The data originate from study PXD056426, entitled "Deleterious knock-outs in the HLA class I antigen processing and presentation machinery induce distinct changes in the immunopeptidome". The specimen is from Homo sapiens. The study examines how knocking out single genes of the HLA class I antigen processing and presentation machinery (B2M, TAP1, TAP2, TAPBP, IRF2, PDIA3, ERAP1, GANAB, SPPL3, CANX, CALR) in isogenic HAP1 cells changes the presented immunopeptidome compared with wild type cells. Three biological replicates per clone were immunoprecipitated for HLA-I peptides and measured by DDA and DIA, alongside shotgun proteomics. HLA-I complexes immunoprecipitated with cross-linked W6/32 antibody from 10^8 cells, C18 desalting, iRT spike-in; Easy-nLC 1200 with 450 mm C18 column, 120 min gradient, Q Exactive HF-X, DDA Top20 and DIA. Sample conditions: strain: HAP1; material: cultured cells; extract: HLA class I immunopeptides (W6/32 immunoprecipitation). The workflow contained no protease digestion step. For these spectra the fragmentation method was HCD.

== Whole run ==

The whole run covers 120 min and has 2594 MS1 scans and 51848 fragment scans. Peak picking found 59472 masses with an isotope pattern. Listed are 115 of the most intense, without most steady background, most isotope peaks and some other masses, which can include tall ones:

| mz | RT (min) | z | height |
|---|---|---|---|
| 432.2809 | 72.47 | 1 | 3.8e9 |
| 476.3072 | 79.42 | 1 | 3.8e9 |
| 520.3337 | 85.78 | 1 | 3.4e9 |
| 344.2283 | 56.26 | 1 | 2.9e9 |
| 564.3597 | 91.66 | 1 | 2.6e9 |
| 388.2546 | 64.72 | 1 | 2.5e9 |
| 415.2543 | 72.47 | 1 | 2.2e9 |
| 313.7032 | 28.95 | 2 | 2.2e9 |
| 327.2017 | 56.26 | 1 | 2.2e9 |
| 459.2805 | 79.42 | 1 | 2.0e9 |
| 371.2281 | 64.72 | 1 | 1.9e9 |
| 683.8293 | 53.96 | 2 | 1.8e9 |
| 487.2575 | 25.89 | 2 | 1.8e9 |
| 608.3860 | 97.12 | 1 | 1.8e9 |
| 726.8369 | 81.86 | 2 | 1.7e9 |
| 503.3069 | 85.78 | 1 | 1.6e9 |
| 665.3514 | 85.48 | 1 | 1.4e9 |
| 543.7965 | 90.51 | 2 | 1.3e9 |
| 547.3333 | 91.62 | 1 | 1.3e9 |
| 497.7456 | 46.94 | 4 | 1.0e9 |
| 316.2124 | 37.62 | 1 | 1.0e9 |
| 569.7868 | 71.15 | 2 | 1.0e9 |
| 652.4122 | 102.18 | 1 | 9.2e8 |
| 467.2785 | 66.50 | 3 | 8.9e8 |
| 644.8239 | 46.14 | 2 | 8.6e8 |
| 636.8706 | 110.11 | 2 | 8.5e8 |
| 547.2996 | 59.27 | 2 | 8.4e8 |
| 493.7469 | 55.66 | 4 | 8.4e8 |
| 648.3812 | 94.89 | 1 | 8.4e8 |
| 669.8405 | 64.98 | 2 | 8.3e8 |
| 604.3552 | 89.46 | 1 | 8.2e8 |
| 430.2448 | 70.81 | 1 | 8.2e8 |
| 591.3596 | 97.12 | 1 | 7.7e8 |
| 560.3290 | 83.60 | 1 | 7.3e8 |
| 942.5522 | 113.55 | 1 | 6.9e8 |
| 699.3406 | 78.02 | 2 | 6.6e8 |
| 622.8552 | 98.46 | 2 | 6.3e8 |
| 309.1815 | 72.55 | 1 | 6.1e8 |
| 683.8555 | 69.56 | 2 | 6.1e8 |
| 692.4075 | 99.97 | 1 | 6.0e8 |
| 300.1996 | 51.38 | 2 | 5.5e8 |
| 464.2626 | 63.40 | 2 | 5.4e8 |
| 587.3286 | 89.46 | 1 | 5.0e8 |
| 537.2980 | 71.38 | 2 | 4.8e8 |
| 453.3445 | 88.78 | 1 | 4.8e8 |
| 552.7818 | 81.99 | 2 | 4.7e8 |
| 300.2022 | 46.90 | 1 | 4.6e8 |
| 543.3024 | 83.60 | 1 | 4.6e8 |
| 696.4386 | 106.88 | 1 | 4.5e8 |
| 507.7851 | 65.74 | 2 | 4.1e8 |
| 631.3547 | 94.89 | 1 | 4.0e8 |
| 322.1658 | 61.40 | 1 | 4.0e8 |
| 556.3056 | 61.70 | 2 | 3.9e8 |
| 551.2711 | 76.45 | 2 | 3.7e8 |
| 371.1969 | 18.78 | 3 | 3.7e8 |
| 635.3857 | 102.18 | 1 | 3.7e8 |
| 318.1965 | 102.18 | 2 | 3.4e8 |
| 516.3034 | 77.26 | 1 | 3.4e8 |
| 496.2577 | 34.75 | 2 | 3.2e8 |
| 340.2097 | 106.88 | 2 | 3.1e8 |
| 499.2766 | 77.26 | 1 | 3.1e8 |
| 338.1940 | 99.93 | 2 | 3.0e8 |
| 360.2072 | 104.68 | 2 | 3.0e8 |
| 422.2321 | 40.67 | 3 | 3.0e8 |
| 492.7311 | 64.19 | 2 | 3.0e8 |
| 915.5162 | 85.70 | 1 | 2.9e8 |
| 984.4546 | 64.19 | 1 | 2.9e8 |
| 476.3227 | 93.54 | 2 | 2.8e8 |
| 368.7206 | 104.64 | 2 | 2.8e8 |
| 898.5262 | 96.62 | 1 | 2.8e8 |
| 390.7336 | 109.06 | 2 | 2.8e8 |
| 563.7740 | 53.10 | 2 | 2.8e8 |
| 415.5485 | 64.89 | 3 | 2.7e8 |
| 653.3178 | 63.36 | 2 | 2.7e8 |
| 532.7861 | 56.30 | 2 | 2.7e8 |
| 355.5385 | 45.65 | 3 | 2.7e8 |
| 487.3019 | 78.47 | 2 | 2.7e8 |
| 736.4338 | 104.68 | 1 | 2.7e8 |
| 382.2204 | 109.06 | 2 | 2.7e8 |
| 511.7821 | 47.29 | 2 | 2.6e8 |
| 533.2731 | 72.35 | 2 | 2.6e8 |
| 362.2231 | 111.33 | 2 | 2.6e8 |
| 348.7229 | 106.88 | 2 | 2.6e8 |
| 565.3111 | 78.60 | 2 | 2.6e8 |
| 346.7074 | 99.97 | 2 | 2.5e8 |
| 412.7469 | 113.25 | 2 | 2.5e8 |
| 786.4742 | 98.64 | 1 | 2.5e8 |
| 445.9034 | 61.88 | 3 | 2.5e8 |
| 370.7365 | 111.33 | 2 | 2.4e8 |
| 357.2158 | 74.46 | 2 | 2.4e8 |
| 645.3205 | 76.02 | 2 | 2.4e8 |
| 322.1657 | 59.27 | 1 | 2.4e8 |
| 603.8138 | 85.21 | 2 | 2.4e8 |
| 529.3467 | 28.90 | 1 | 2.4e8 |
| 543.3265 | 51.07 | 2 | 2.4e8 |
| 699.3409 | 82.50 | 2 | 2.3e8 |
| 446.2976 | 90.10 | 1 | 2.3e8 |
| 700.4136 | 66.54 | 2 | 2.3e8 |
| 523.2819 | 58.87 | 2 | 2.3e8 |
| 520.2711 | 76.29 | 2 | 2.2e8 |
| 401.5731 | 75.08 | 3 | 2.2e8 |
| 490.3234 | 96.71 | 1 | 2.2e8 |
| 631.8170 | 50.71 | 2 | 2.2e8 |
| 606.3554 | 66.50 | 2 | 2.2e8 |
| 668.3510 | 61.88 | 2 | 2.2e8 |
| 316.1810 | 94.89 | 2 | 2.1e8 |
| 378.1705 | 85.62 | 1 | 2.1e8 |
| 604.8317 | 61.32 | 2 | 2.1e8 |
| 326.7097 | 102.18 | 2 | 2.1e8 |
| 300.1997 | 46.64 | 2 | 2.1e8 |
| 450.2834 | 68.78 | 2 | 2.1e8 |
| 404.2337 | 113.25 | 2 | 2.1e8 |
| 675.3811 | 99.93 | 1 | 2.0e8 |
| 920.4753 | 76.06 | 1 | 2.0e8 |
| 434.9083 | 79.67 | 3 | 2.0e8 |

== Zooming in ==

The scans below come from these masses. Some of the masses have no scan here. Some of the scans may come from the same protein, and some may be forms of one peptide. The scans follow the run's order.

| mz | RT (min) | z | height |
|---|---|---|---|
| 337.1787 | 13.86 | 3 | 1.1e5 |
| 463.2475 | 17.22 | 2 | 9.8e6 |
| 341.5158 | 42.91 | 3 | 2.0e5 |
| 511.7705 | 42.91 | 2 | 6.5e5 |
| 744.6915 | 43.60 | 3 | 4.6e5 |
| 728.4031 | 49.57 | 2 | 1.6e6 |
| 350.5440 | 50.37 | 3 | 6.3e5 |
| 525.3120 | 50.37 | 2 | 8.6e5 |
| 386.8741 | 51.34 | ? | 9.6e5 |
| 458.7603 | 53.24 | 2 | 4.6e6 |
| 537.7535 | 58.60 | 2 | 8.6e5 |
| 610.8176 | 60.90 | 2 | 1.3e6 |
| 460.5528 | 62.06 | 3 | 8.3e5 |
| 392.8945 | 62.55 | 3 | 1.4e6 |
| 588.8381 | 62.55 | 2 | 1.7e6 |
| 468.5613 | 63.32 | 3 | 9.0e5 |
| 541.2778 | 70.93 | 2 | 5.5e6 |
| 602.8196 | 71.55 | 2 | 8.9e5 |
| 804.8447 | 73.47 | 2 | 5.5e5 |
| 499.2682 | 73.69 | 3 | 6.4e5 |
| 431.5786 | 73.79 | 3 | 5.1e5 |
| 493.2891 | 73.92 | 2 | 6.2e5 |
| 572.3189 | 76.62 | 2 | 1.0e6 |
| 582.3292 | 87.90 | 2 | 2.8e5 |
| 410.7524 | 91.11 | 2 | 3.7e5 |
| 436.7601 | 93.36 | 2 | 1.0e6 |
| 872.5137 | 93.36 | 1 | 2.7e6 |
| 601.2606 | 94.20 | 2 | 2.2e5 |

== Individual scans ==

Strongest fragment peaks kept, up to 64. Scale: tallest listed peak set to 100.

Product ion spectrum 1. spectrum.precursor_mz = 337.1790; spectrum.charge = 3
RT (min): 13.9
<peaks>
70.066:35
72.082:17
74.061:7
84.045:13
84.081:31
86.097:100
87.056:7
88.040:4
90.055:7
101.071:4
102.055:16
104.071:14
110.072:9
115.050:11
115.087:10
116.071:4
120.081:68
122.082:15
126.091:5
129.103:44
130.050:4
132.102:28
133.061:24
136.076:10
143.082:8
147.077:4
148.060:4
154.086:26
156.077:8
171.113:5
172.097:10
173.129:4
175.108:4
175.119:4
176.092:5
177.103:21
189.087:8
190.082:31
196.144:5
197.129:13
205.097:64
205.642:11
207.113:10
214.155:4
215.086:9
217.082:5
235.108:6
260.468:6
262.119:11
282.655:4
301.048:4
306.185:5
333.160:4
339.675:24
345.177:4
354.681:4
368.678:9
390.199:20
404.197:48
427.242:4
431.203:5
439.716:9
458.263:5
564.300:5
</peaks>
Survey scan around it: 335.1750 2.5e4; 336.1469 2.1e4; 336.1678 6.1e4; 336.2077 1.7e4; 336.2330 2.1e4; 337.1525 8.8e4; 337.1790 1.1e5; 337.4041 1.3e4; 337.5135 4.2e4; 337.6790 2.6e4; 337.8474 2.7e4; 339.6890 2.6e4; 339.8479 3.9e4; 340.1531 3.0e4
Assigned peaks:
132.10: y1
143.08: b2
427.24: b4
564.30: b5
282.66: b5^2+
339.68: b6^2+
404.20: b7^2+
439.72: b8^2+
431.20: b8-NH3^2+
115.09: a2
84.05: Imm-E-H2O
86.10: Imm-L/I
87.06: Imm-N
101.07: Imm-Q
102.06: Imm-E
110.07: Imm-H
Candidates:
  AAQRHNEAL (prob. 0.90)
Source protein: Nuclear receptor subfamily 1 group D member 1 (NR1D1, P20393)

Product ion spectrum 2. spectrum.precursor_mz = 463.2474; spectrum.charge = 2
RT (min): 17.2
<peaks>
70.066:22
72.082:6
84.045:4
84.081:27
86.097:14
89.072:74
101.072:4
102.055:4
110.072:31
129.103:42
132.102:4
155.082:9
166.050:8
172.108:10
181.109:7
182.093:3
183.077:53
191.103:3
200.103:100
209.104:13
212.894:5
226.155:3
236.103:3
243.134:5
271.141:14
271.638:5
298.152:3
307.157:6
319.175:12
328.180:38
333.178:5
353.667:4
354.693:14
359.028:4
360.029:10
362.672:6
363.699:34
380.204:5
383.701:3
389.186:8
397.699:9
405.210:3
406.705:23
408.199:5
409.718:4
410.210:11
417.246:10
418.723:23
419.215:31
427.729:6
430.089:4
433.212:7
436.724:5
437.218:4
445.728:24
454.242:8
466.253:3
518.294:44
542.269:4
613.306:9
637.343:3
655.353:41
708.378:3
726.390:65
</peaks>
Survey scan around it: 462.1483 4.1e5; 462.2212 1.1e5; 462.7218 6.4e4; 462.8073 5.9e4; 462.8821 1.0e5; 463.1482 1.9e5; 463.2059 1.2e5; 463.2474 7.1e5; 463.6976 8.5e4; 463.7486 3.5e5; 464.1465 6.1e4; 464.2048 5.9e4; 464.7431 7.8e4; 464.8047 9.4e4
Assigned peaks:
132.10: y1
417.25: y3
518.29: y4
655.35: y5
328.18: y5^2+
726.39: y6
363.70: y6^2+
427.73: y7^2+
200.10: b2
271.14: b3
408.20: b4
333.18: b6^2+
397.70: b7^2+
243.13: y2-H2O
637.34: y5-H2O
319.18: y5-H2O^2+
708.38: y6-H2O
354.69: y6-H2O^2+
418.72: y7-H2O^2+
419.22: y7-NH3^2+
182.09: b2-H2O
183.08: b2-NH3
389.19: b7-NH3^2+
172.11: a2
380.20: a4
454.24: p-H2O^2+
181.11: internal-AH-CO
209.10: internal-AH
466.25: internal-AHTR
84.05: Imm-E-H2O
86.10: Imm-L/I
101.07: Imm-Q
102.06: Imm-E
110.07: Imm-H
Candidates:
  AQAHTREL (prob. 0.99)
Source protein: E3 ubiquitin-protein ligase BRE1B (RNF40, O75150)

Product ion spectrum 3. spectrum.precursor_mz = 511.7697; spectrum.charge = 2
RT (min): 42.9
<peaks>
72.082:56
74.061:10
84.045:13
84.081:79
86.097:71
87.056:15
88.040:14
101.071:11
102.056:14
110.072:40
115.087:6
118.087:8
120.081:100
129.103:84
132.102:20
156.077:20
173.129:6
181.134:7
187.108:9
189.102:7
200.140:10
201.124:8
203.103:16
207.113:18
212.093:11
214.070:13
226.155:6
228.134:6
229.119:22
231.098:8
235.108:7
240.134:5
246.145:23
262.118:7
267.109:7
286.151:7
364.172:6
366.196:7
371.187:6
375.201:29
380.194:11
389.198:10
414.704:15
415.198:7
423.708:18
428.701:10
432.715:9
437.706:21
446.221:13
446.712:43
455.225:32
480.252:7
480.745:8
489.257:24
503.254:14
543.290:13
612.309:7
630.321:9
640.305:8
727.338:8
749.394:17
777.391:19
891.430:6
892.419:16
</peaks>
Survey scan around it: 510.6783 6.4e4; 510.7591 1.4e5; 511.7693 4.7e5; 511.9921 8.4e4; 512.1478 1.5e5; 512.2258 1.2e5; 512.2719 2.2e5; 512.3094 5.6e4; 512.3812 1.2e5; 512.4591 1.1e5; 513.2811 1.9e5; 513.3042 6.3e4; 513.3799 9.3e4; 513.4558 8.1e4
Assigned peaks:
132.10: y1
246.15: y2
286.15: b2
543.29: b4
630.32: b5
777.39: b6
389.20: b6^2+
891.43: b7
446.22: b7^2+
228.13: y2-H2O
229.12: y2-NH3
375.20: y3-H2O
612.31: b5-H2O
380.19: b6-H2O^2+
437.71: b7-NH3^2+
749.39: a6
503.25: p-NH3^2+
84.05: Imm-E-H2O
84.08: Imm-K-NH3
86.10: Imm-L/I
87.06: Imm-N
102.06: Imm-E
120.08: Imm-F
Candidates:
  REKESFNL (prob. 0.95)
Source protein: E3 ubiquitin-protein ligase BRE1B (RNF40, O75150)

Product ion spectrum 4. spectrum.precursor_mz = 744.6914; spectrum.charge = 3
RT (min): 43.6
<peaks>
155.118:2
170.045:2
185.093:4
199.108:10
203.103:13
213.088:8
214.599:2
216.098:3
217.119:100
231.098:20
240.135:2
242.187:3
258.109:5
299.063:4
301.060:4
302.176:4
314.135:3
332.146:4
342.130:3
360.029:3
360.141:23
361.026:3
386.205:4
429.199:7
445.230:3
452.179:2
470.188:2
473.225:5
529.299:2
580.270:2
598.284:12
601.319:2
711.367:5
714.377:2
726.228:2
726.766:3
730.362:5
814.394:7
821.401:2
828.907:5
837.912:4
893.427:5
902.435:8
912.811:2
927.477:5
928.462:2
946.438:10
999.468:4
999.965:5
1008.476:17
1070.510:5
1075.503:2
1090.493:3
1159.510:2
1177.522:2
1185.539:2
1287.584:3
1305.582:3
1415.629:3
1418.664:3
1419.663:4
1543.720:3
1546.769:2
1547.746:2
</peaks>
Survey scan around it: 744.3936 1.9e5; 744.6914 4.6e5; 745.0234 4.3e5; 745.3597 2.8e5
Assigned peaks:
217.12: y2
332.15: y3
429.20: y4
814.39: y7
927.48: y8
231.10: b2
360.14: b3
473.23: b4
601.32: b5
730.36: b6
946.44: b8
1090.49: b10
1177.52: b11
1305.58: b12
1418.66: b13
1546.77: b14
837.91: b15^2+
902.44: b16^2+
1008.48: b18^2+
199.11: y2-H2O
314.14: y3-H2O
213.09: b2-H2O
342.13: b3-H2O
1159.51: b11-H2O
828.91: b15-H2O^2+
893.43: b16-H2O^2+
999.47: b18-H2O^2+
999.97: b18-NH3^2+
203.10: a2
445.23: a4
216.10: internal-SQ
242.19: internal-IK
258.11: internal-QE
386.21: internal-KQE
470.19: internal-QEPD
1419.66: b13 isotope
Candidates:
  TEEIKETDGSSQIKQEPDPT (prob. 0.99)
Source protein: General transcription factor II-I (GTF2I, P78347)

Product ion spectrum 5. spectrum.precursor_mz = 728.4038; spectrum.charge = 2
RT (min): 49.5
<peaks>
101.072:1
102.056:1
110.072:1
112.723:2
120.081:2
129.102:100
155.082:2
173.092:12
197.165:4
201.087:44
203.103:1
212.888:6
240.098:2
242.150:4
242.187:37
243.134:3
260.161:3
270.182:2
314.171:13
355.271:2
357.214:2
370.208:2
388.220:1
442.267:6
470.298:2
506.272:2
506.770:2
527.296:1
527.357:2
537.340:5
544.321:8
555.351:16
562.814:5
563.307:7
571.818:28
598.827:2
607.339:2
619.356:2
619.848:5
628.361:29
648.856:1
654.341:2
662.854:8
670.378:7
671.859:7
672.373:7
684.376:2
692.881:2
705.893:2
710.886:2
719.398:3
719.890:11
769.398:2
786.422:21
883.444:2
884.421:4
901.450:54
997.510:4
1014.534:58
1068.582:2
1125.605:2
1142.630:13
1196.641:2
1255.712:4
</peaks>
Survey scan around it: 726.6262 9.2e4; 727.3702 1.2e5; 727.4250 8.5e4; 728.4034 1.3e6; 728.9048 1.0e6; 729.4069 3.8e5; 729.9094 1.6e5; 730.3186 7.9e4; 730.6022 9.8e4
Assigned peaks:
260.16: y2
388.22: y3
544.32: y4
672.37: y5
786.42: y6
901.45: y7
1014.53: y8
1142.63: y9
571.82: y9^2+
1255.71: y10
628.36: y10^2+
692.88: y11^2+
201.09: b2
314.17: b3
442.27: b4
555.35: b5
670.38: b6
1068.58: b9
1196.64: b10
598.83: b10^2+
662.85: b11^2+
242.15: y2-H2O
243.13: y2-NH3
370.21: y3-H2O
527.30: y4-NH3
769.40: y6-NH3
883.44: y7-H2O
884.42: y7-NH3
997.51: y8-NH3
1125.61: y9-NH3
562.81: y9-H2O^2+
563.31: y9-NH3^2+
619.36: y10-H2O^2+
619.85: y10-NH3^2+
537.34: b5-H2O
654.34: b11-NH3^2+
173.09: a2
527.36: a5
719.40: p-H2O^2+
719.89: p-NH3^2+
242.19: internal-LK
355.27: internal-LKI
357.21: internal-KID
470.30: internal-LKID
101.07: Imm-Q
102.06: Imm-E
Candidates:
  AELKIDNQRQQL (prob. 0.99)
Source protein: Tropomodulin-3 (TMOD3, Q9NYL9)

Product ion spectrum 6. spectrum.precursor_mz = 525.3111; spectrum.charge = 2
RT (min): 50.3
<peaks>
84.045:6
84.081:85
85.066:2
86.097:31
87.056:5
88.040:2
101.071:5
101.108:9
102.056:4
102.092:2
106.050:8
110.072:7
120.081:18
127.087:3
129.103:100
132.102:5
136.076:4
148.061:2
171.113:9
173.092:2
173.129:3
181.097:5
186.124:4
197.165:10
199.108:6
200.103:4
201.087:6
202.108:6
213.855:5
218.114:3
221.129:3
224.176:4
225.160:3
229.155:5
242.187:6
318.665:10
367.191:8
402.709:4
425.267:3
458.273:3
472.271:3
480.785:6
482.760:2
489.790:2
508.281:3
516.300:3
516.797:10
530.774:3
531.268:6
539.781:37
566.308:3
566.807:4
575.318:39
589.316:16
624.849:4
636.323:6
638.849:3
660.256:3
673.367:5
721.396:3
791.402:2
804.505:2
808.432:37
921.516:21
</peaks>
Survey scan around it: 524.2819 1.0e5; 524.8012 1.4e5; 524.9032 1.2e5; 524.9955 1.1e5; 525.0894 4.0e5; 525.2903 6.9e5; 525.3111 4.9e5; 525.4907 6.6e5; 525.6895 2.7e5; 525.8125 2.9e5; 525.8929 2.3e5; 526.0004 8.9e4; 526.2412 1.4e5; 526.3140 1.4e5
Assigned peaks:
218.11: y2
721.40: y6
808.43: y7
921.52: y8
242.19: b2
480.79: b8^2+
200.10: y2-H2O
201.09: y2-NH3
791.40: y7-NH3
224.18: b2-H2O
225.16: b2-NH3
472.27: b8-NH3^2+
101.11: a1
516.30: p-H2O^2+
516.80: p-NH3^2+
84.05: Imm-Q-NH3
84.08: Imm-K-NH3
86.10: Imm-L/I
101.07: Imm-Q
120.08: Imm-F
Candidates:
  KLSSRIFQA (prob. 0.99)
Source protein: BCL-6 corepressor-like protein 1 (BCORL1, Q5H9F3)

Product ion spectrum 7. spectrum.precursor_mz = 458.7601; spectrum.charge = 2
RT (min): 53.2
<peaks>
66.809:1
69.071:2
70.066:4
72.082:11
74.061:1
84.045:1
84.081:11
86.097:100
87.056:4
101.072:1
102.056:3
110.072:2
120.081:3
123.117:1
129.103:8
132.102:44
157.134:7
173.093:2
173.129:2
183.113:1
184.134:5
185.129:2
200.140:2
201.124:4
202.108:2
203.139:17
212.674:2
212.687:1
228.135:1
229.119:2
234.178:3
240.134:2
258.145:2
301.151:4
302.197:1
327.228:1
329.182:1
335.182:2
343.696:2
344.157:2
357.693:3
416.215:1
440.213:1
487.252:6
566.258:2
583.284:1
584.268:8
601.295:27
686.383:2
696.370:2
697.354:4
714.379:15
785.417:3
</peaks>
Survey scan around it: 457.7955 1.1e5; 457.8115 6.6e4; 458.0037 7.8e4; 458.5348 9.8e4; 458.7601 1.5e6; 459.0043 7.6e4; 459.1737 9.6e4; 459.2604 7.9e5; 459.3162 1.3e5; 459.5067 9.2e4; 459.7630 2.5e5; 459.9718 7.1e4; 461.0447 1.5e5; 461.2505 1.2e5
Assigned peaks:
132.10: y1
203.14: y2
258.15: b2
416.22: b4
487.25: b5
601.30: b6
301.15: b6^2+
714.38: b7
357.69: b7^2+
785.42: b8
185.13: y2-H2O
240.13: b2-H2O
583.28: b6-H2O
584.27: b6-NH3
696.37: b7-H2O
697.35: b7-NH3
686.38: a7
200.14: internal-NL-CO
228.14: internal-NL
344.16: internal-TGAN
74.06: Imm-T
84.05: Imm-E-H2O
84.08: Imm-K-NH3
86.10: Imm-L/I
87.06: Imm-N
102.06: Imm-E
Candidates:
  KETGANLAI (prob. 0.95)
Source protein: T-complex protein 1 subunit epsilon (CCT5, P48643)

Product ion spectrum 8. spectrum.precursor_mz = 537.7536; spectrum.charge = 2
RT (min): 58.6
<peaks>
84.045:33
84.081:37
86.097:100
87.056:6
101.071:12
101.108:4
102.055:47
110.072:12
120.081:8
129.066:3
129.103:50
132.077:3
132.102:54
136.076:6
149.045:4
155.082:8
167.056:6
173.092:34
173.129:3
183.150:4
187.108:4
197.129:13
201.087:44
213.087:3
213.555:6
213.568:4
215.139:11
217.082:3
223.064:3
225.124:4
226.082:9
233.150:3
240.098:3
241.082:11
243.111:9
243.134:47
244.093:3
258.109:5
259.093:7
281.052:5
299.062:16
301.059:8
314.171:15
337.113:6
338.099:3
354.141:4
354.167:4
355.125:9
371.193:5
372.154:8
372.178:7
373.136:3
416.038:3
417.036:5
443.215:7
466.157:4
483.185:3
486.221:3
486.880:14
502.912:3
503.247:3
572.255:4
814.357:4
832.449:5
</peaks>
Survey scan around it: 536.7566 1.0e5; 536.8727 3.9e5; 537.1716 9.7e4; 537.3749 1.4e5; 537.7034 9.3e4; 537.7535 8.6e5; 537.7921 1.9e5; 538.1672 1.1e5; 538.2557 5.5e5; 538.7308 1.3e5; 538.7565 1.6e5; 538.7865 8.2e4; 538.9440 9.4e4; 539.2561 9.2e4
Assigned peaks:
132.10: y1
503.25: y4
201.09: b2
314.17: b3
443.22: b4
572.26: b5
814.36: b7
243.13: y2-H2O
371.19: y3-H2O
372.18: y3-NH3
486.22: y4-NH3
173.09: a2
226.08: internal-EN-H2O
240.10: internal-QE-H2O
241.08: internal-EE-H2O
243.11: internal-NQ
244.09: internal-EN
258.11: internal-QE
259.09: internal-EE
354.14: internal-ENQ-H2O
355.13: internal-EEN-H2O
372.15: internal-ENQ
373.14: internal-EEN
84.05: Imm-E-H2O
86.10: Imm-L/I
87.06: Imm-N
101.07: Imm-Q
102.06: Imm-E
Candidates:
  AELEENQEL (prob. 0.99)
Source protein: E3 ubiquitin-protein ligase BRE1B (RNF40, O75150)

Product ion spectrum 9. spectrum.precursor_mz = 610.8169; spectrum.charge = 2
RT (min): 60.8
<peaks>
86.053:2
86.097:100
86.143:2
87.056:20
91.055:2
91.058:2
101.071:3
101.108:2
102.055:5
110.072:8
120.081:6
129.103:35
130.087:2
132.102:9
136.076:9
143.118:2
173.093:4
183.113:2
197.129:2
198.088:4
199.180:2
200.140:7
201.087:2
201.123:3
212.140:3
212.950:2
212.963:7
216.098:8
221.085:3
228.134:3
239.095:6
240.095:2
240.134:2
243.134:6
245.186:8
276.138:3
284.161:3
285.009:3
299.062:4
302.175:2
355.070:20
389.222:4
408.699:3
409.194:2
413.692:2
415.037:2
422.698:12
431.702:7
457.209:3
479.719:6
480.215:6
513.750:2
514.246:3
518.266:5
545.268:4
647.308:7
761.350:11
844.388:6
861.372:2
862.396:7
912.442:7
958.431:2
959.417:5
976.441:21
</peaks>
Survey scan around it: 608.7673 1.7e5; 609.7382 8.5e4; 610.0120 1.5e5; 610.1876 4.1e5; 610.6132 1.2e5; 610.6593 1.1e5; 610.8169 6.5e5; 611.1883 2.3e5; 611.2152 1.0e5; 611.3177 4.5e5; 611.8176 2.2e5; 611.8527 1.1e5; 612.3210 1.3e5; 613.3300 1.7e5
Assigned peaks:
132.10: y1
245.19: y2
276.14: b2
389.22: b3
518.27: b4
647.31: b5
761.35: b6
862.40: b7
431.70: b7^2+
976.44: b8
545.27: b9^2+
212.14: b2-CH4SO
844.39: b7-H2O
422.70: b7-H2O^2+
912.44: b8-CH4SO
958.43: b8-H2O
959.42: b8-NH3
479.72: b8-H2O^2+
480.22: b8-NH3^2+
101.11: a1
198.09: internal-NT-H2O
200.14: internal-NI-CO
216.10: internal-NT
228.13: internal-NI
243.13: internal-LE
86.10: Imm-L/I
87.06: Imm-N
102.06: Imm-E
Candidates:
  KM(+15.99)LEENTNIL (prob. 0.99)
Source protein: Tropomodulin-3 (TMOD3, Q9NYL9)

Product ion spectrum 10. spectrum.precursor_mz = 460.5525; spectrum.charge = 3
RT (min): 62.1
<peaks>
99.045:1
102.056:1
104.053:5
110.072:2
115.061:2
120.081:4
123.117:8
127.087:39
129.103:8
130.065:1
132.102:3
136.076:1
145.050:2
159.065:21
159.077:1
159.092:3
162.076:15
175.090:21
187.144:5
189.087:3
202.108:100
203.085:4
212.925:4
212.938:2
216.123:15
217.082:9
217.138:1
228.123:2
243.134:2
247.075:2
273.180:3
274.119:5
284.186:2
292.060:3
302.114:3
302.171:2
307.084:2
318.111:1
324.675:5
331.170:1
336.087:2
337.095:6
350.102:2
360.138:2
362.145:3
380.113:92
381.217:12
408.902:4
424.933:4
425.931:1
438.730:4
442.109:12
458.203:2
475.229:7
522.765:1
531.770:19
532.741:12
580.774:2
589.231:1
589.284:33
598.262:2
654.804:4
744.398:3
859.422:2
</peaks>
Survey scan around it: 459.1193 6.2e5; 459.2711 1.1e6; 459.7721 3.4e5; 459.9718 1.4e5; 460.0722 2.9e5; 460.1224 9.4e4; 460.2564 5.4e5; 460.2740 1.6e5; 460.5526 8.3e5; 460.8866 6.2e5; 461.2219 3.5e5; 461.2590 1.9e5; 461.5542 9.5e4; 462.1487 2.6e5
Assigned peaks:
132.10: y1
273.18: y4^2+
381.22: y6^2+
438.73: y7^2+
531.77: y8^2+
589.28: y9^2+
654.80: y10^2+
203.09: b2
318.11: b3
744.40: y6-NH3
859.42: y7-NH3
522.77: y8-H2O^2+
580.77: y9-NH3^2+
175.09: a2
102.06: Imm-E
104.05: Imm-M
159.09: Imm-W
Candidates:
  AMDWDSETRRL (prob. 0.99)
Source protein: Ubiquitin carboxyl-terminal hydrolase 4 (USP4, Q13107)

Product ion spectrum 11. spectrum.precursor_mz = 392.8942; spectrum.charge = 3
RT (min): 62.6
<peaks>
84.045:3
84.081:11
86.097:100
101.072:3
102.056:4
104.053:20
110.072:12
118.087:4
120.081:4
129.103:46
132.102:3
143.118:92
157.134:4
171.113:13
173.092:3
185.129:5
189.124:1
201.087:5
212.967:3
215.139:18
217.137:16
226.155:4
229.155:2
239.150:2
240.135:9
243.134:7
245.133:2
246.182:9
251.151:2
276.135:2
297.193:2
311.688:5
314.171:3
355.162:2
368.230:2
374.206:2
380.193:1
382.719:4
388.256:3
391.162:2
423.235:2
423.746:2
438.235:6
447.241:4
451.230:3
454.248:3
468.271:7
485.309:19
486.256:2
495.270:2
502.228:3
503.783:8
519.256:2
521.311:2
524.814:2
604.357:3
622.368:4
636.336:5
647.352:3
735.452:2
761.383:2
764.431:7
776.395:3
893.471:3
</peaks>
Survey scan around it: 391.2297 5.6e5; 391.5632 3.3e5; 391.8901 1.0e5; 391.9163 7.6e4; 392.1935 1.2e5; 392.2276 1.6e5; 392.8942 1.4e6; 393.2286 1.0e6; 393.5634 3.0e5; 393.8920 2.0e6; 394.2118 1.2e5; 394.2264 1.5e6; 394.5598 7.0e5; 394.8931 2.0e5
Assigned peaks:
118.09: y1
246.18: y2
521.31: y4
636.34: y5
764.43: y6
382.72: y6^2+
893.47: y7
447.24: y7^2+
503.78: y8^2+
171.11: b2
229.16: y2-NH3
374.21: y6-NH3^2+
438.24: y7-H2O^2+
495.27: y8-NH3^2+
143.12: a2
215.14: internal-LE-CO
243.13: internal-LE
276.14: internal-FQ
391.16: internal-DFQ
486.26: internal-LEKD
519.26: internal-KDFQ
84.05: Imm-E-H2O
84.08: Imm-K-NH3
86.10: Imm-L/I
101.07: Imm-Q
102.06: Imm-E
120.08: Imm-F
Candidates:
  GLLEKDFQKV (prob. 0.99)
Source protein: Serine hydroxymethyltransferase, cytosolic (SHMT1, P34896)

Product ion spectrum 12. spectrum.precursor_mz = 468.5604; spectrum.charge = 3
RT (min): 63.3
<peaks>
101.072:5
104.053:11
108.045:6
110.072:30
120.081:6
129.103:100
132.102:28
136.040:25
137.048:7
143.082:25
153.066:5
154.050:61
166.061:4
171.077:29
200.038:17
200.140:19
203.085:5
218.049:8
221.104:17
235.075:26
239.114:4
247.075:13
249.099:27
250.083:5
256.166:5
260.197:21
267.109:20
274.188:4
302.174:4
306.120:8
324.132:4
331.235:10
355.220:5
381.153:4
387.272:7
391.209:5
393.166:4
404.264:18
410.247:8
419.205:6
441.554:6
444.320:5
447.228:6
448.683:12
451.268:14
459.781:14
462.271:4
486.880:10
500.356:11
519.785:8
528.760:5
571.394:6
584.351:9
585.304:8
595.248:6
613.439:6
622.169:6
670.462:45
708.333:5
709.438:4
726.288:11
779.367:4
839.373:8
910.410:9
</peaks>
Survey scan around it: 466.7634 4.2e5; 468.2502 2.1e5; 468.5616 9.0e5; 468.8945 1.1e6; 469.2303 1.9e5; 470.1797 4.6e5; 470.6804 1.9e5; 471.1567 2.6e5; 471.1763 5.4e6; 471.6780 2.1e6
Assigned peaks:
132.10: y1
260.20: y2
331.24: y3
444.32: y4
709.44: y6
355.22: y6^2+
462.27: y8^2+
519.79: y9^2+
585.30: y10^2+
235.08: b2
171.08: b2-CH4SO
447.23: p-CH4SO^3+
101.07: Imm-Q
104.05: Imm-M
110.07: Imm-H
Candidates:
  SM(+15.99)MDVDHQIAKL (prob. 0.99)
Source protein: T-complex protein 1 subunit epsilon (CCT5, P48643)

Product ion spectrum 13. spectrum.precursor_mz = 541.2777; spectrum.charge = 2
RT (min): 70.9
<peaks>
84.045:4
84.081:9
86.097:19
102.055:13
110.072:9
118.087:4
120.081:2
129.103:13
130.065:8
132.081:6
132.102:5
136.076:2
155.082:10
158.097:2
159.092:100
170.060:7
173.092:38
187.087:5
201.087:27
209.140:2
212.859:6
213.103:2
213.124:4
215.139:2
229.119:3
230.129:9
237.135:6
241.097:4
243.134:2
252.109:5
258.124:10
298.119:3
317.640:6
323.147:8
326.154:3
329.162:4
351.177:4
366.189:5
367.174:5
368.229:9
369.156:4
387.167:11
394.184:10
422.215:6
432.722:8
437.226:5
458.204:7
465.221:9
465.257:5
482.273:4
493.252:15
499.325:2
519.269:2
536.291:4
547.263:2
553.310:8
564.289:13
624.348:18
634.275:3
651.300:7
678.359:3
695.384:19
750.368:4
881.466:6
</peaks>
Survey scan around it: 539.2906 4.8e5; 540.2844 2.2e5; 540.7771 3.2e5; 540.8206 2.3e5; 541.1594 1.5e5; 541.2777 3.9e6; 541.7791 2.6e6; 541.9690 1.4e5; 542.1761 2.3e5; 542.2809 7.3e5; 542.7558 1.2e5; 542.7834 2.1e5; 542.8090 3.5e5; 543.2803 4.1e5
Assigned peaks:
132.10: y1
368.23: y3
482.27: y4
553.31: y5
624.35: y6
695.38: y7
881.47: y8
201.09: b2
387.17: b3
458.20: b4
678.36: y7-NH3
432.72: y8-NH3^2+
369.16: b3-H2O
173.09: a2
209.14: internal-HV-CO
230.13: internal-WA-CO
237.14: internal-HV
252.11: internal-NH
258.12: internal-WA
323.15: internal-ANH
329.16: internal-WAA
351.18: internal-NHV
394.18: internal-AANH
422.22: internal-ANHV
84.05: Imm-E-H2O
86.10: Imm-L/I
102.06: Imm-E
110.07: Imm-H
159.09: Imm-W
Candidates:
  AEWAAANHVL (prob. 0.99)
Source protein: Probable E3 ubiquitin-protein ligase HERC1 (HERC1, Q15751)

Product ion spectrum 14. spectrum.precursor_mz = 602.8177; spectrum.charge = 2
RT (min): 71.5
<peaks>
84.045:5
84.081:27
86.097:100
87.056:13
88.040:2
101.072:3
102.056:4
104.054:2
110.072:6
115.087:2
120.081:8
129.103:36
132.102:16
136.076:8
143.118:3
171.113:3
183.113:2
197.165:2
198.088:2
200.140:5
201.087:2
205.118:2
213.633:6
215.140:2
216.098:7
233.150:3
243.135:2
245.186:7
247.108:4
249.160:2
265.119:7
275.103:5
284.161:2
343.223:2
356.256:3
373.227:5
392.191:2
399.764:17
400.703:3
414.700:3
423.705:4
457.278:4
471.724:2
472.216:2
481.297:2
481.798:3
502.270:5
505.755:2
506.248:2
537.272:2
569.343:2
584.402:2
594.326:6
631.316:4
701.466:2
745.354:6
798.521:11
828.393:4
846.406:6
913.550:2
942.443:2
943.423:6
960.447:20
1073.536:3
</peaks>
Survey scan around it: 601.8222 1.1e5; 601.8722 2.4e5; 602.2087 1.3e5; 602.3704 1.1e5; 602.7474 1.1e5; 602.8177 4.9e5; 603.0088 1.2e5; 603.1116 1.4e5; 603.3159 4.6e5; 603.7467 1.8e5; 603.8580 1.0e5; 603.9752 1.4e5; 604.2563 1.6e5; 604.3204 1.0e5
Relative to scan 9, this peptide measures about 16.00 Da lighter. Recurring here: scan 9's y1 and y2. Moved by the same mass: scan 9's b3 to 373.23, b4 to 502.27, b5 to 631.32, b6 to 745.35, b7 to 846.41.
Assigned peaks:
132.10: y1
245.19: y2
373.23: b3
502.27: b4
631.32: b5
745.35: b6
846.41: b7
423.71: b7^2+
960.45: b8
1073.54: b9
537.27: b9^2+
828.39: b7-H2O
414.70: b7-H2O^2+
942.44: b8-H2O
943.42: b8-NH3
471.72: b8-H2O^2+
472.22: b8-NH3^2+
198.09: internal-NT-H2O
215.14: internal-LE-CO
216.10: internal-NT
243.14: internal-LE
84.05: Imm-E-H2O
84.08: Imm-K-NH3
86.10: Imm-L/I
87.06: Imm-N
102.06: Imm-E
104.05: Imm-M
Candidates:
  KMLEENTNIL (prob. 0.99)
Source protein: Tropomodulin-3 (TMOD3, Q9NYL9)

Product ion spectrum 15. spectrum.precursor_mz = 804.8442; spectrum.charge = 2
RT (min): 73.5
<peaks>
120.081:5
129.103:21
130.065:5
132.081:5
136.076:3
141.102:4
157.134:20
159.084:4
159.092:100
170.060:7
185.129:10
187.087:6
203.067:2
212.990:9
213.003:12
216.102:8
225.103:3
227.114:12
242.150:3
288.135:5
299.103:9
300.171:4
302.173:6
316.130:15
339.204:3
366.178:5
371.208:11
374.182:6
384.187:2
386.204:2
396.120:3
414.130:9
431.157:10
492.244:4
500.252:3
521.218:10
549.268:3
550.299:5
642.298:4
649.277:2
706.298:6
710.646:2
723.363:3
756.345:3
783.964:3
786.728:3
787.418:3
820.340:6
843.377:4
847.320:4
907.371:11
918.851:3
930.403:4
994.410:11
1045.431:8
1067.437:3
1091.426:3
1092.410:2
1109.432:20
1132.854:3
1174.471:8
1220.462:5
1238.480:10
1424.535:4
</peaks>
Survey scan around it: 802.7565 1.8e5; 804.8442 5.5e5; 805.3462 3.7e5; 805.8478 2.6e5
Assigned peaks:
227.11: y2
374.18: y3
521.22: y4
649.28: y5
706.30: y6
820.34: y7
907.37: y8
994.41: y9
1109.43: y10
1238.48: y11
185.13: b2
371.21: b3
500.25: b4
642.30: y6-CH4SO
756.35: y7-CH4SO
843.38: y8-CH4SO
930.40: y9-CH4SO
1045.43: y10-CH4SO
1091.43: y10-H2O
1092.41: y10-NH3
1174.47: y11-CH4SO
1220.46: y11-H2O
157.13: a2
203.07: internal-DS
288.14: internal-WE-CO
300.17: internal-LW
316.13: internal-WE
431.16: internal-WED
120.08: Imm-F
159.09: Imm-W
Candidates:
  ALWEDSSNGQM(+15.99)FHA (prob. 0.99)
Source protein: DNA (cytosine-5)-methyltransferase 1 (DNMT1, P26358)

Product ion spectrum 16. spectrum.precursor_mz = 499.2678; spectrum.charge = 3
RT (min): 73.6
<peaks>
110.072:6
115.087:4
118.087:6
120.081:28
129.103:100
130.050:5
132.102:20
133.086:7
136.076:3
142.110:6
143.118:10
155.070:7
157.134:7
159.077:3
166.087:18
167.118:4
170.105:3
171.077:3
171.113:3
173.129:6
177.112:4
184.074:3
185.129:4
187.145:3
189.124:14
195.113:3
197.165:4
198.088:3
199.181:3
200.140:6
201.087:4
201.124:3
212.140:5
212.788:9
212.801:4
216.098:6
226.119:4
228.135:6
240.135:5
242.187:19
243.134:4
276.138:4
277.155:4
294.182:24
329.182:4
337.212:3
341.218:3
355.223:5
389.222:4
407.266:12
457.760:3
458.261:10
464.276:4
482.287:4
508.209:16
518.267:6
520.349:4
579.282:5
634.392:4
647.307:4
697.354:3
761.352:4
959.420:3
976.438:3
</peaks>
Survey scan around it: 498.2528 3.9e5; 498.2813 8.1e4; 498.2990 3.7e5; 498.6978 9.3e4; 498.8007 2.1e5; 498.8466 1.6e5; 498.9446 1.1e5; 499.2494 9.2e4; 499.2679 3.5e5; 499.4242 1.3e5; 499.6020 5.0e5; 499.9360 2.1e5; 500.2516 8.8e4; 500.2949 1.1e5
Compared with scan 9, the neutral mass is about 275.16 Da heavier. Shared peaks include that scan's b2, b3, b4, b5, b6 and b8. Moved by the same mass: that scan's y1 to 407.27 (y3 here), y2 to 520.35 (y4 here).
Assigned peaks:
166.09: y1
294.18: y2
407.27: y3
520.35: y4
634.39: y5
276.14: b2
389.22: b3
195.11: b3^2+
518.27: b4
647.31: b5
761.35: b6
976.44: b8
277.16: y2-NH3
212.14: b2-CH4SO
697.35: b6-CH4SO
959.42: b8-NH3
329.18: internal-TNI
341.22: internal-NIL
120.08: Imm-F
Candidates:
  KM(+15.99)LEENTNILKF (prob. 0.99)
Source protein: Tropomodulin-3 (TMOD3, Q9NYL9)

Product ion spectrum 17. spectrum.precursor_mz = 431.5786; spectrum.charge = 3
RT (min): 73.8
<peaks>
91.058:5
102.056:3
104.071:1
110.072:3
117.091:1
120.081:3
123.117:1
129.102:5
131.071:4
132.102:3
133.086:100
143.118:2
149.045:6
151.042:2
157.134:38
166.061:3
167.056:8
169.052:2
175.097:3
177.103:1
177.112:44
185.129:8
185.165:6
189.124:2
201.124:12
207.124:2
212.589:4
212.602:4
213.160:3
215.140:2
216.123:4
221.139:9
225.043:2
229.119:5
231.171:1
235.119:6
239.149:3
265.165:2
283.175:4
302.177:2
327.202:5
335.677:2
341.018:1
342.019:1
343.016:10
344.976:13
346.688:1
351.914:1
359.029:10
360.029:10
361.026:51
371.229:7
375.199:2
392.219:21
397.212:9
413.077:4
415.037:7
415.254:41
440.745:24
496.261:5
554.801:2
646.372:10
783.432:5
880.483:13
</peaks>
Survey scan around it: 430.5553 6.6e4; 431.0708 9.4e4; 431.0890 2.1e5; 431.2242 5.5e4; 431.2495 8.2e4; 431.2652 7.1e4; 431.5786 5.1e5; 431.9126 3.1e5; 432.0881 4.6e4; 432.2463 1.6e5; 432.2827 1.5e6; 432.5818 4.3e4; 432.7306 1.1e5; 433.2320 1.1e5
Assigned peaks:
132.10: y1
189.12: y2
646.37: y6
783.43: y7
392.22: y7^2+
880.48: y8
440.75: y8^2+
554.80: y10^2+
185.13: b2
496.26: y9-H2O^2+
157.13: a2
102.06: Imm-E
110.07: Imm-H
Candidates:
  ALVEPHGRIMGL (prob. 0.98)
Source protein: Serine hydroxymethyltransferase, cytosolic (SHMT1, P34896)

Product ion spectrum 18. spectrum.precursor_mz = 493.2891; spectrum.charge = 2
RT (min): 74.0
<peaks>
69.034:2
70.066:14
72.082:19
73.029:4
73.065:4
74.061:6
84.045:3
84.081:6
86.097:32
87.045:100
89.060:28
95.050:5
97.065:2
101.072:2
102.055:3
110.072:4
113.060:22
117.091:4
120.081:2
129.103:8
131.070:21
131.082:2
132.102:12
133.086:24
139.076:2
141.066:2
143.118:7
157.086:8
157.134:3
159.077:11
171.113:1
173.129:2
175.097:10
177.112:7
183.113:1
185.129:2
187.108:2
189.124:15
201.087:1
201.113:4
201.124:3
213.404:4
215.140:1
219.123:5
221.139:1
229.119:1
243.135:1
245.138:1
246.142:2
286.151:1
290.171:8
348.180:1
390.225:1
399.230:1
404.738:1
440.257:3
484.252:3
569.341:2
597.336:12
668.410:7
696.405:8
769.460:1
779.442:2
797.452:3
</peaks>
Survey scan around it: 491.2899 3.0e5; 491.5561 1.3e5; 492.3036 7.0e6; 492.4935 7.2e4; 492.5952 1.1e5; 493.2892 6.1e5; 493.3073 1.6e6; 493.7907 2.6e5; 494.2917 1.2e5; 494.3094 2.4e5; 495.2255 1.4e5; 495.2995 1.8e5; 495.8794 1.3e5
Assigned peaks:
132.10: y1
189.12: y2
290.17: y3
286.15: b2
484.25: b4
597.34: b5
696.41: b6
797.45: b7
399.23: b7^2+
171.11: y2-H2O
779.44: b7-H2O
390.23: b7-H2O^2+
569.34: a5
668.41: a6
769.46: a7
70.07: Imm-P
72.08: Imm-V
74.06: Imm-T
84.05: Imm-E-H2O
86.10: Imm-L/I
102.06: Imm-E
Candidates:
  REPTLVTGL (prob. 0.99)
Source protein: Probable E3 ubiquitin-protein ligase HERC1 (HERC1, Q15751)

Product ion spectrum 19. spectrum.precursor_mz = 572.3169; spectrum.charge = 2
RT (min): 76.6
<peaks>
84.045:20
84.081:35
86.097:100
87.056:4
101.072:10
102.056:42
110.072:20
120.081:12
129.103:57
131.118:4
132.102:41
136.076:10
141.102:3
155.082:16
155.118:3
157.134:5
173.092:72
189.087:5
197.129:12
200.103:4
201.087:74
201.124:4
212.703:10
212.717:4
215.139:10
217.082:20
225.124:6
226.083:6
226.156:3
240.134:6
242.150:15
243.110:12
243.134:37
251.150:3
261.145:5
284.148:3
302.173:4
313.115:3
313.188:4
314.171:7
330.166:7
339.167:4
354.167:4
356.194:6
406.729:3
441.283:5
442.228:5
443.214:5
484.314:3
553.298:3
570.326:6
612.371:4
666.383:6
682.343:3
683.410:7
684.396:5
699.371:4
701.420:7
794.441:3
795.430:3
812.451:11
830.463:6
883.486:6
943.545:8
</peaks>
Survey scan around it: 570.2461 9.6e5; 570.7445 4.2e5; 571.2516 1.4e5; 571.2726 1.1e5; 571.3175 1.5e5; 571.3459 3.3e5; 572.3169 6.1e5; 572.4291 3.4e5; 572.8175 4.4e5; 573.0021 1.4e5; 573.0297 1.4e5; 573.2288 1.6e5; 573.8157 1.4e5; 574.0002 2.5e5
Assigned peaks:
132.10: y1
261.15: y2
701.42: y6
830.46: y7
943.55: y8
201.09: b2
314.17: b3
443.21: b4
684.40: b6
812.45: b7
406.73: b7^2+
883.49: b8
243.13: y2-H2O
442.23: y4-H2O
683.41: y6-H2O
553.30: b5-H2O
666.38: b6-H2O
794.44: b7-H2O
795.43: b7-NH3
173.09: a2
200.10: internal-QA
242.15: internal-LQ
313.19: internal-LQA
441.28: internal-KLQA
484.31: internal-LEKL
84.05: Imm-E-H2O
84.08: Imm-K-NH3
86.10: Imm-L/I
101.07: Imm-Q
102.06: Imm-E
Candidates:
  AELEKLQAEL (prob. 0.99)
Source protein: E3 ubiquitin-protein ligase BRE1B (RNF40, O75150)

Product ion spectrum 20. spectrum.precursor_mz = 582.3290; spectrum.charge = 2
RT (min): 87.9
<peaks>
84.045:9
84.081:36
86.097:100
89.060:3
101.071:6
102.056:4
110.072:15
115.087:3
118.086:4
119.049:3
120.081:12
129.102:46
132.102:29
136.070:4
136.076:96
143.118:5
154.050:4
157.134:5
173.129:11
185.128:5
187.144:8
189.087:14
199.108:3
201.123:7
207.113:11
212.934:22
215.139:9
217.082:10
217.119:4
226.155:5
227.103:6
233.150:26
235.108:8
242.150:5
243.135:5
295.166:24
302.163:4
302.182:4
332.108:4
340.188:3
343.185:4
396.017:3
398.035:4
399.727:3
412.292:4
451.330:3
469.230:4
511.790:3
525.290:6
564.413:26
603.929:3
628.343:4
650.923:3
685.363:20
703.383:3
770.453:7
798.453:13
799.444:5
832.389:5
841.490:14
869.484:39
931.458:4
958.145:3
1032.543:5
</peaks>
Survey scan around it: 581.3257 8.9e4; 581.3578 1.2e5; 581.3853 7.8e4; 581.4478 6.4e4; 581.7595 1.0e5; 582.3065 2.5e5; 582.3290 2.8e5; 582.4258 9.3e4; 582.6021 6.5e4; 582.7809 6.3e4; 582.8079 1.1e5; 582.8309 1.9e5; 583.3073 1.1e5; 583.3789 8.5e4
Assigned peaks:
132.10: y1
295.17: y2
628.34: b5
685.36: b6
343.19: b6^2+
798.45: b7
399.73: b7^2+
869.48: b8
1032.54: b9
770.45: a7
841.49: a8
157.13: internal-LA-CO
185.13: internal-LA
187.14: internal-TL-CO
207.11: internal-AY-CO
215.14: internal-TL
235.11: internal-AY
242.15: internal-LQ
84.05: Imm-E-H2O
86.10: Imm-L/I
101.07: Imm-Q
102.06: Imm-E
136.08: Imm-Y
Candidates:
  RETLQGLAYL (prob. 0.55)
  TGRAADLLAYI (prob. 0.40)
The evidence is split between these peptides.
Source protein: Mitogen-activated protein kinase kinase kinase kinase 5 (MAP4K5, Q9Y4K4), if the peptide is right

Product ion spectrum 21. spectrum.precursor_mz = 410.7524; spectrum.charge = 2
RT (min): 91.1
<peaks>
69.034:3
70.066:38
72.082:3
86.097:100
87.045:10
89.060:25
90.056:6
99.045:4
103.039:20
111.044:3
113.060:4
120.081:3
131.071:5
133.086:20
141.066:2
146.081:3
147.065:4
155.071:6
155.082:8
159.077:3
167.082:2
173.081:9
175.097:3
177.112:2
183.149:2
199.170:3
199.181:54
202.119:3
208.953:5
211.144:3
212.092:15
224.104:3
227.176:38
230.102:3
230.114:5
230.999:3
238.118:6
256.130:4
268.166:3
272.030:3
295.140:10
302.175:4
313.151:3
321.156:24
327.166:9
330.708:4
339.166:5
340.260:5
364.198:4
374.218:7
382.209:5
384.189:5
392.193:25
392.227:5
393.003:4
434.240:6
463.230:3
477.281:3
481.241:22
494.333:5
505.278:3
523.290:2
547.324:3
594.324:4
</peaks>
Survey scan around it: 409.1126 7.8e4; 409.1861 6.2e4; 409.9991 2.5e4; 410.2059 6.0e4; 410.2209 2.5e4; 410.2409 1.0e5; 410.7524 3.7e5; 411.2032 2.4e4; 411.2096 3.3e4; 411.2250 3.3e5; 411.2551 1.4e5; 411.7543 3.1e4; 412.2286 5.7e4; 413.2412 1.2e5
Assigned peaks:
230.11: y3
327.17: y4
384.19: y5
481.24: y6
594.32: y7
227.18: b2
340.26: b3
494.33: b5
155.08: y2-H2O
199.18: a2
183.15: internal-LP-CO
211.14: internal-LP
268.17: internal-LPG
70.07: Imm-P
86.10: Imm-L/I
Candidates:
  ILLPGPGPG (prob. 0.90)
Source protein: Serine/threonine-protein kinase N3 (PKN3, Q6P5Z2)

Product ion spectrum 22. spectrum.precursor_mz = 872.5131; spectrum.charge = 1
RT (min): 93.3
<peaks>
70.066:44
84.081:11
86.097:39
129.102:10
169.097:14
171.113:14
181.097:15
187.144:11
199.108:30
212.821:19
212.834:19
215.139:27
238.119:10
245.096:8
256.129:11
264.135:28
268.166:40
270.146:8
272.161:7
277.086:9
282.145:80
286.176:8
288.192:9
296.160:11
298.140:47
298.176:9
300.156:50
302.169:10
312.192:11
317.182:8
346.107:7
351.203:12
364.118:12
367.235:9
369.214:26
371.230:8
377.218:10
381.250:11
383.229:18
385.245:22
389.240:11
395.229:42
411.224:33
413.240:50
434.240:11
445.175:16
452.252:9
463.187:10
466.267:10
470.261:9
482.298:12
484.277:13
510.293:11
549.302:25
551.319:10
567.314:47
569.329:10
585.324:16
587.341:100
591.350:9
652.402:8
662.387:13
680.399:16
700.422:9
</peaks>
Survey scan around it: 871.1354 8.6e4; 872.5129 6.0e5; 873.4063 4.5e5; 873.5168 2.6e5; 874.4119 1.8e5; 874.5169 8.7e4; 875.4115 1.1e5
Assigned peaks:
288.19: y3
389.24: y4
587.34: y6
700.42: y7
286.18: b3
383.23: b4
484.28: b5
585.32: b6
371.23: y4-H2O
569.33: y6-H2O
466.27: b5-H2O
567.31: b6-H2O
680.40: b7-H2O
272.16: internal-TLG
282.15: internal-PTT-H2O
300.16: internal-PTT
312.19: internal-TLP
413.24: internal-TLPT
470.26: internal-PTTLG
70.07: Imm-P
86.10: Imm-L/I
Candidates:
  ATLPTTLGV (prob. 0.99)
Source protein: BCL-6 corepressor-like protein 1 (BCORL1, Q5H9F3)

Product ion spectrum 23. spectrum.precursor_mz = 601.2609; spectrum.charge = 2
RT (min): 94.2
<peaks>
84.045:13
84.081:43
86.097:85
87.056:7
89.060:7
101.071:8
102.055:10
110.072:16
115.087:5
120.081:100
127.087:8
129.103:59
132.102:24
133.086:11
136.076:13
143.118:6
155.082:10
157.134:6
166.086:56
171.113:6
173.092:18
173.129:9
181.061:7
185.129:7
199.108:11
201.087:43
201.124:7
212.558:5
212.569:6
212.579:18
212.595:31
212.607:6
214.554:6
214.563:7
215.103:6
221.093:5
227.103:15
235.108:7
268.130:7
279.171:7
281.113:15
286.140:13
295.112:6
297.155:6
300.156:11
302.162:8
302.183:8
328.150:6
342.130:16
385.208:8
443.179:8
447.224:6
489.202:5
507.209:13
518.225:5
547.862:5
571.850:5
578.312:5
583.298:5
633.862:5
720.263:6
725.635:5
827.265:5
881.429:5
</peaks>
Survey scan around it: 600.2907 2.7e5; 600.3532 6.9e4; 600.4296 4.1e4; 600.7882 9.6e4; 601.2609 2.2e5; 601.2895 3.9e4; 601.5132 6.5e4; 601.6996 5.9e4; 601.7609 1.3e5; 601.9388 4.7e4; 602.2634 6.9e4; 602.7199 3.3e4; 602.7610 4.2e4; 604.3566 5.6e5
Assigned peaks:
166.09: y1
281.11: y2
507.21: y4
201.09: b2
300.16: b3
447.22: b4
489.20: y4-H2O
173.09: a2
328.15: internal-TPE
342.13: internal-PED
443.18: internal-TPED
84.05: Imm-E-H2O
102.06: Imm-E
120.08: Imm-F
Candidates:
  AEVFM(+15.99)TPEDF (prob. 0.95)
Source protein: Calcium uptake protein 1, mitochondrial (MICU1, Q9BPX6)

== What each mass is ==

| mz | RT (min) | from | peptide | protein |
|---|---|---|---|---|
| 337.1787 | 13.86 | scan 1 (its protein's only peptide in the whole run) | AAQRHNEAL | NR1D1 (rests on one peptide) |
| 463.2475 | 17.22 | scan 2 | AQAHTREL | RNF40 |
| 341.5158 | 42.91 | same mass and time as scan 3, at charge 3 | REKESFNL | RNF40 |
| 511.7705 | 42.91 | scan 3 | REKESFNL | RNF40 |
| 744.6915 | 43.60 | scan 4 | TEEIKETDGSSQIKQEPDPT | GTF2I |
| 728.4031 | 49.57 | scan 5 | AELKIDNQRQQL | TMOD3 |
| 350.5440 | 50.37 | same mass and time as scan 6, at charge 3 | KLSSRIFQA | BCORL1 |
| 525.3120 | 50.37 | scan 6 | KLSSRIFQA | BCORL1 |
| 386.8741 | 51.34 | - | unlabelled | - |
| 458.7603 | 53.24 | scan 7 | KETGANLAI | CCT5 |
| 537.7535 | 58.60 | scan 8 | AELEENQEL | RNF40 |
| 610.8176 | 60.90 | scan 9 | KM(+15.99)LEENTNIL | TMOD3 |
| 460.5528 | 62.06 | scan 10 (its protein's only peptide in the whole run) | AMDWDSETRRL | USP4 (rests on one peptide) |
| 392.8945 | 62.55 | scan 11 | GLLEKDFQKV | SHMT1 |
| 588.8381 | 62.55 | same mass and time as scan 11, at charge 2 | GLLEKDFQKV | SHMT1 |
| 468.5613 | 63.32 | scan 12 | SM(+15.99)MDVDHQIAKL | CCT5 |
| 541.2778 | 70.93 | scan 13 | AEWAAANHVL | HERC1 |
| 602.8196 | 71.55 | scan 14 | KMLEENTNIL | TMOD3 |
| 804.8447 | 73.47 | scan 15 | ALWEDSSNGQM(+15.99)FHA | DNMT1 |
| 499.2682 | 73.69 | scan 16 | KM(+15.99)LEENTNILKF | TMOD3 |
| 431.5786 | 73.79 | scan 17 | ALVEPHGRIMGL | SHMT1 |
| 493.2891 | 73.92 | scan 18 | REPTLVTGL | HERC1 |
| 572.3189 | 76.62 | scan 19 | AELEKLQAEL | RNF40 |
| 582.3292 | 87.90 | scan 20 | RETLQGLAYL (uncertain) | MAP4K5, if the peptide is right |
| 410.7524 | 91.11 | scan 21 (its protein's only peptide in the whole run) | ILLPGPGPG | PKN3 (rests on one peptide) |
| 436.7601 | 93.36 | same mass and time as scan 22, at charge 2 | ATLPTTLGV | BCORL1 |
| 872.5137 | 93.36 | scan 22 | ATLPTTLGV | BCORL1 |
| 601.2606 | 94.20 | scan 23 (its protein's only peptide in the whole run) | AEVFM(+15.99)TPEDF | MICU1 (rests on one peptide) |

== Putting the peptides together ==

- Scans 2, 3, 8 and 19: 4 peptides of E3 ubiquitin-protein ligase BRE1B (RNF40, O75150). These scans cover residues 226-233, 337-345, 351-360 and 898-905 of its 1001 residues.
- Scans 5, 9, 14 and 16: 3 peptides of Tropomodulin-3 (TMOD3, Q9NYL9). These scans cover residues 286-297 and 307-318 of its 352 residues.
- Scans 6 and 22: 2 peptides of BCL-6 corepressor-like protein 1 (BCORL1, Q5H9F3). These scans cover residues 464-472 and 1707-1715 of its 1785 residues.
- Scans 7 and 12: 2 peptides of T-complex protein 1 subunit epsilon (CCT5, P48643). These scans cover residues 79-90 and 293-301 of its 541 residues.
- Scans 11 and 17: 2 peptides of Serine hydroxymethyltransferase, cytosolic (SHMT1, P34896). These scans cover residues 130-141 and 412-421 of its 483 residues.
- Scans 13 and 18: 2 peptides of Probable E3 ubiquitin-protein ligase HERC1 (HERC1, Q15751). These scans cover residues 3820-3829 and 4332-4340 of its 4861 residues.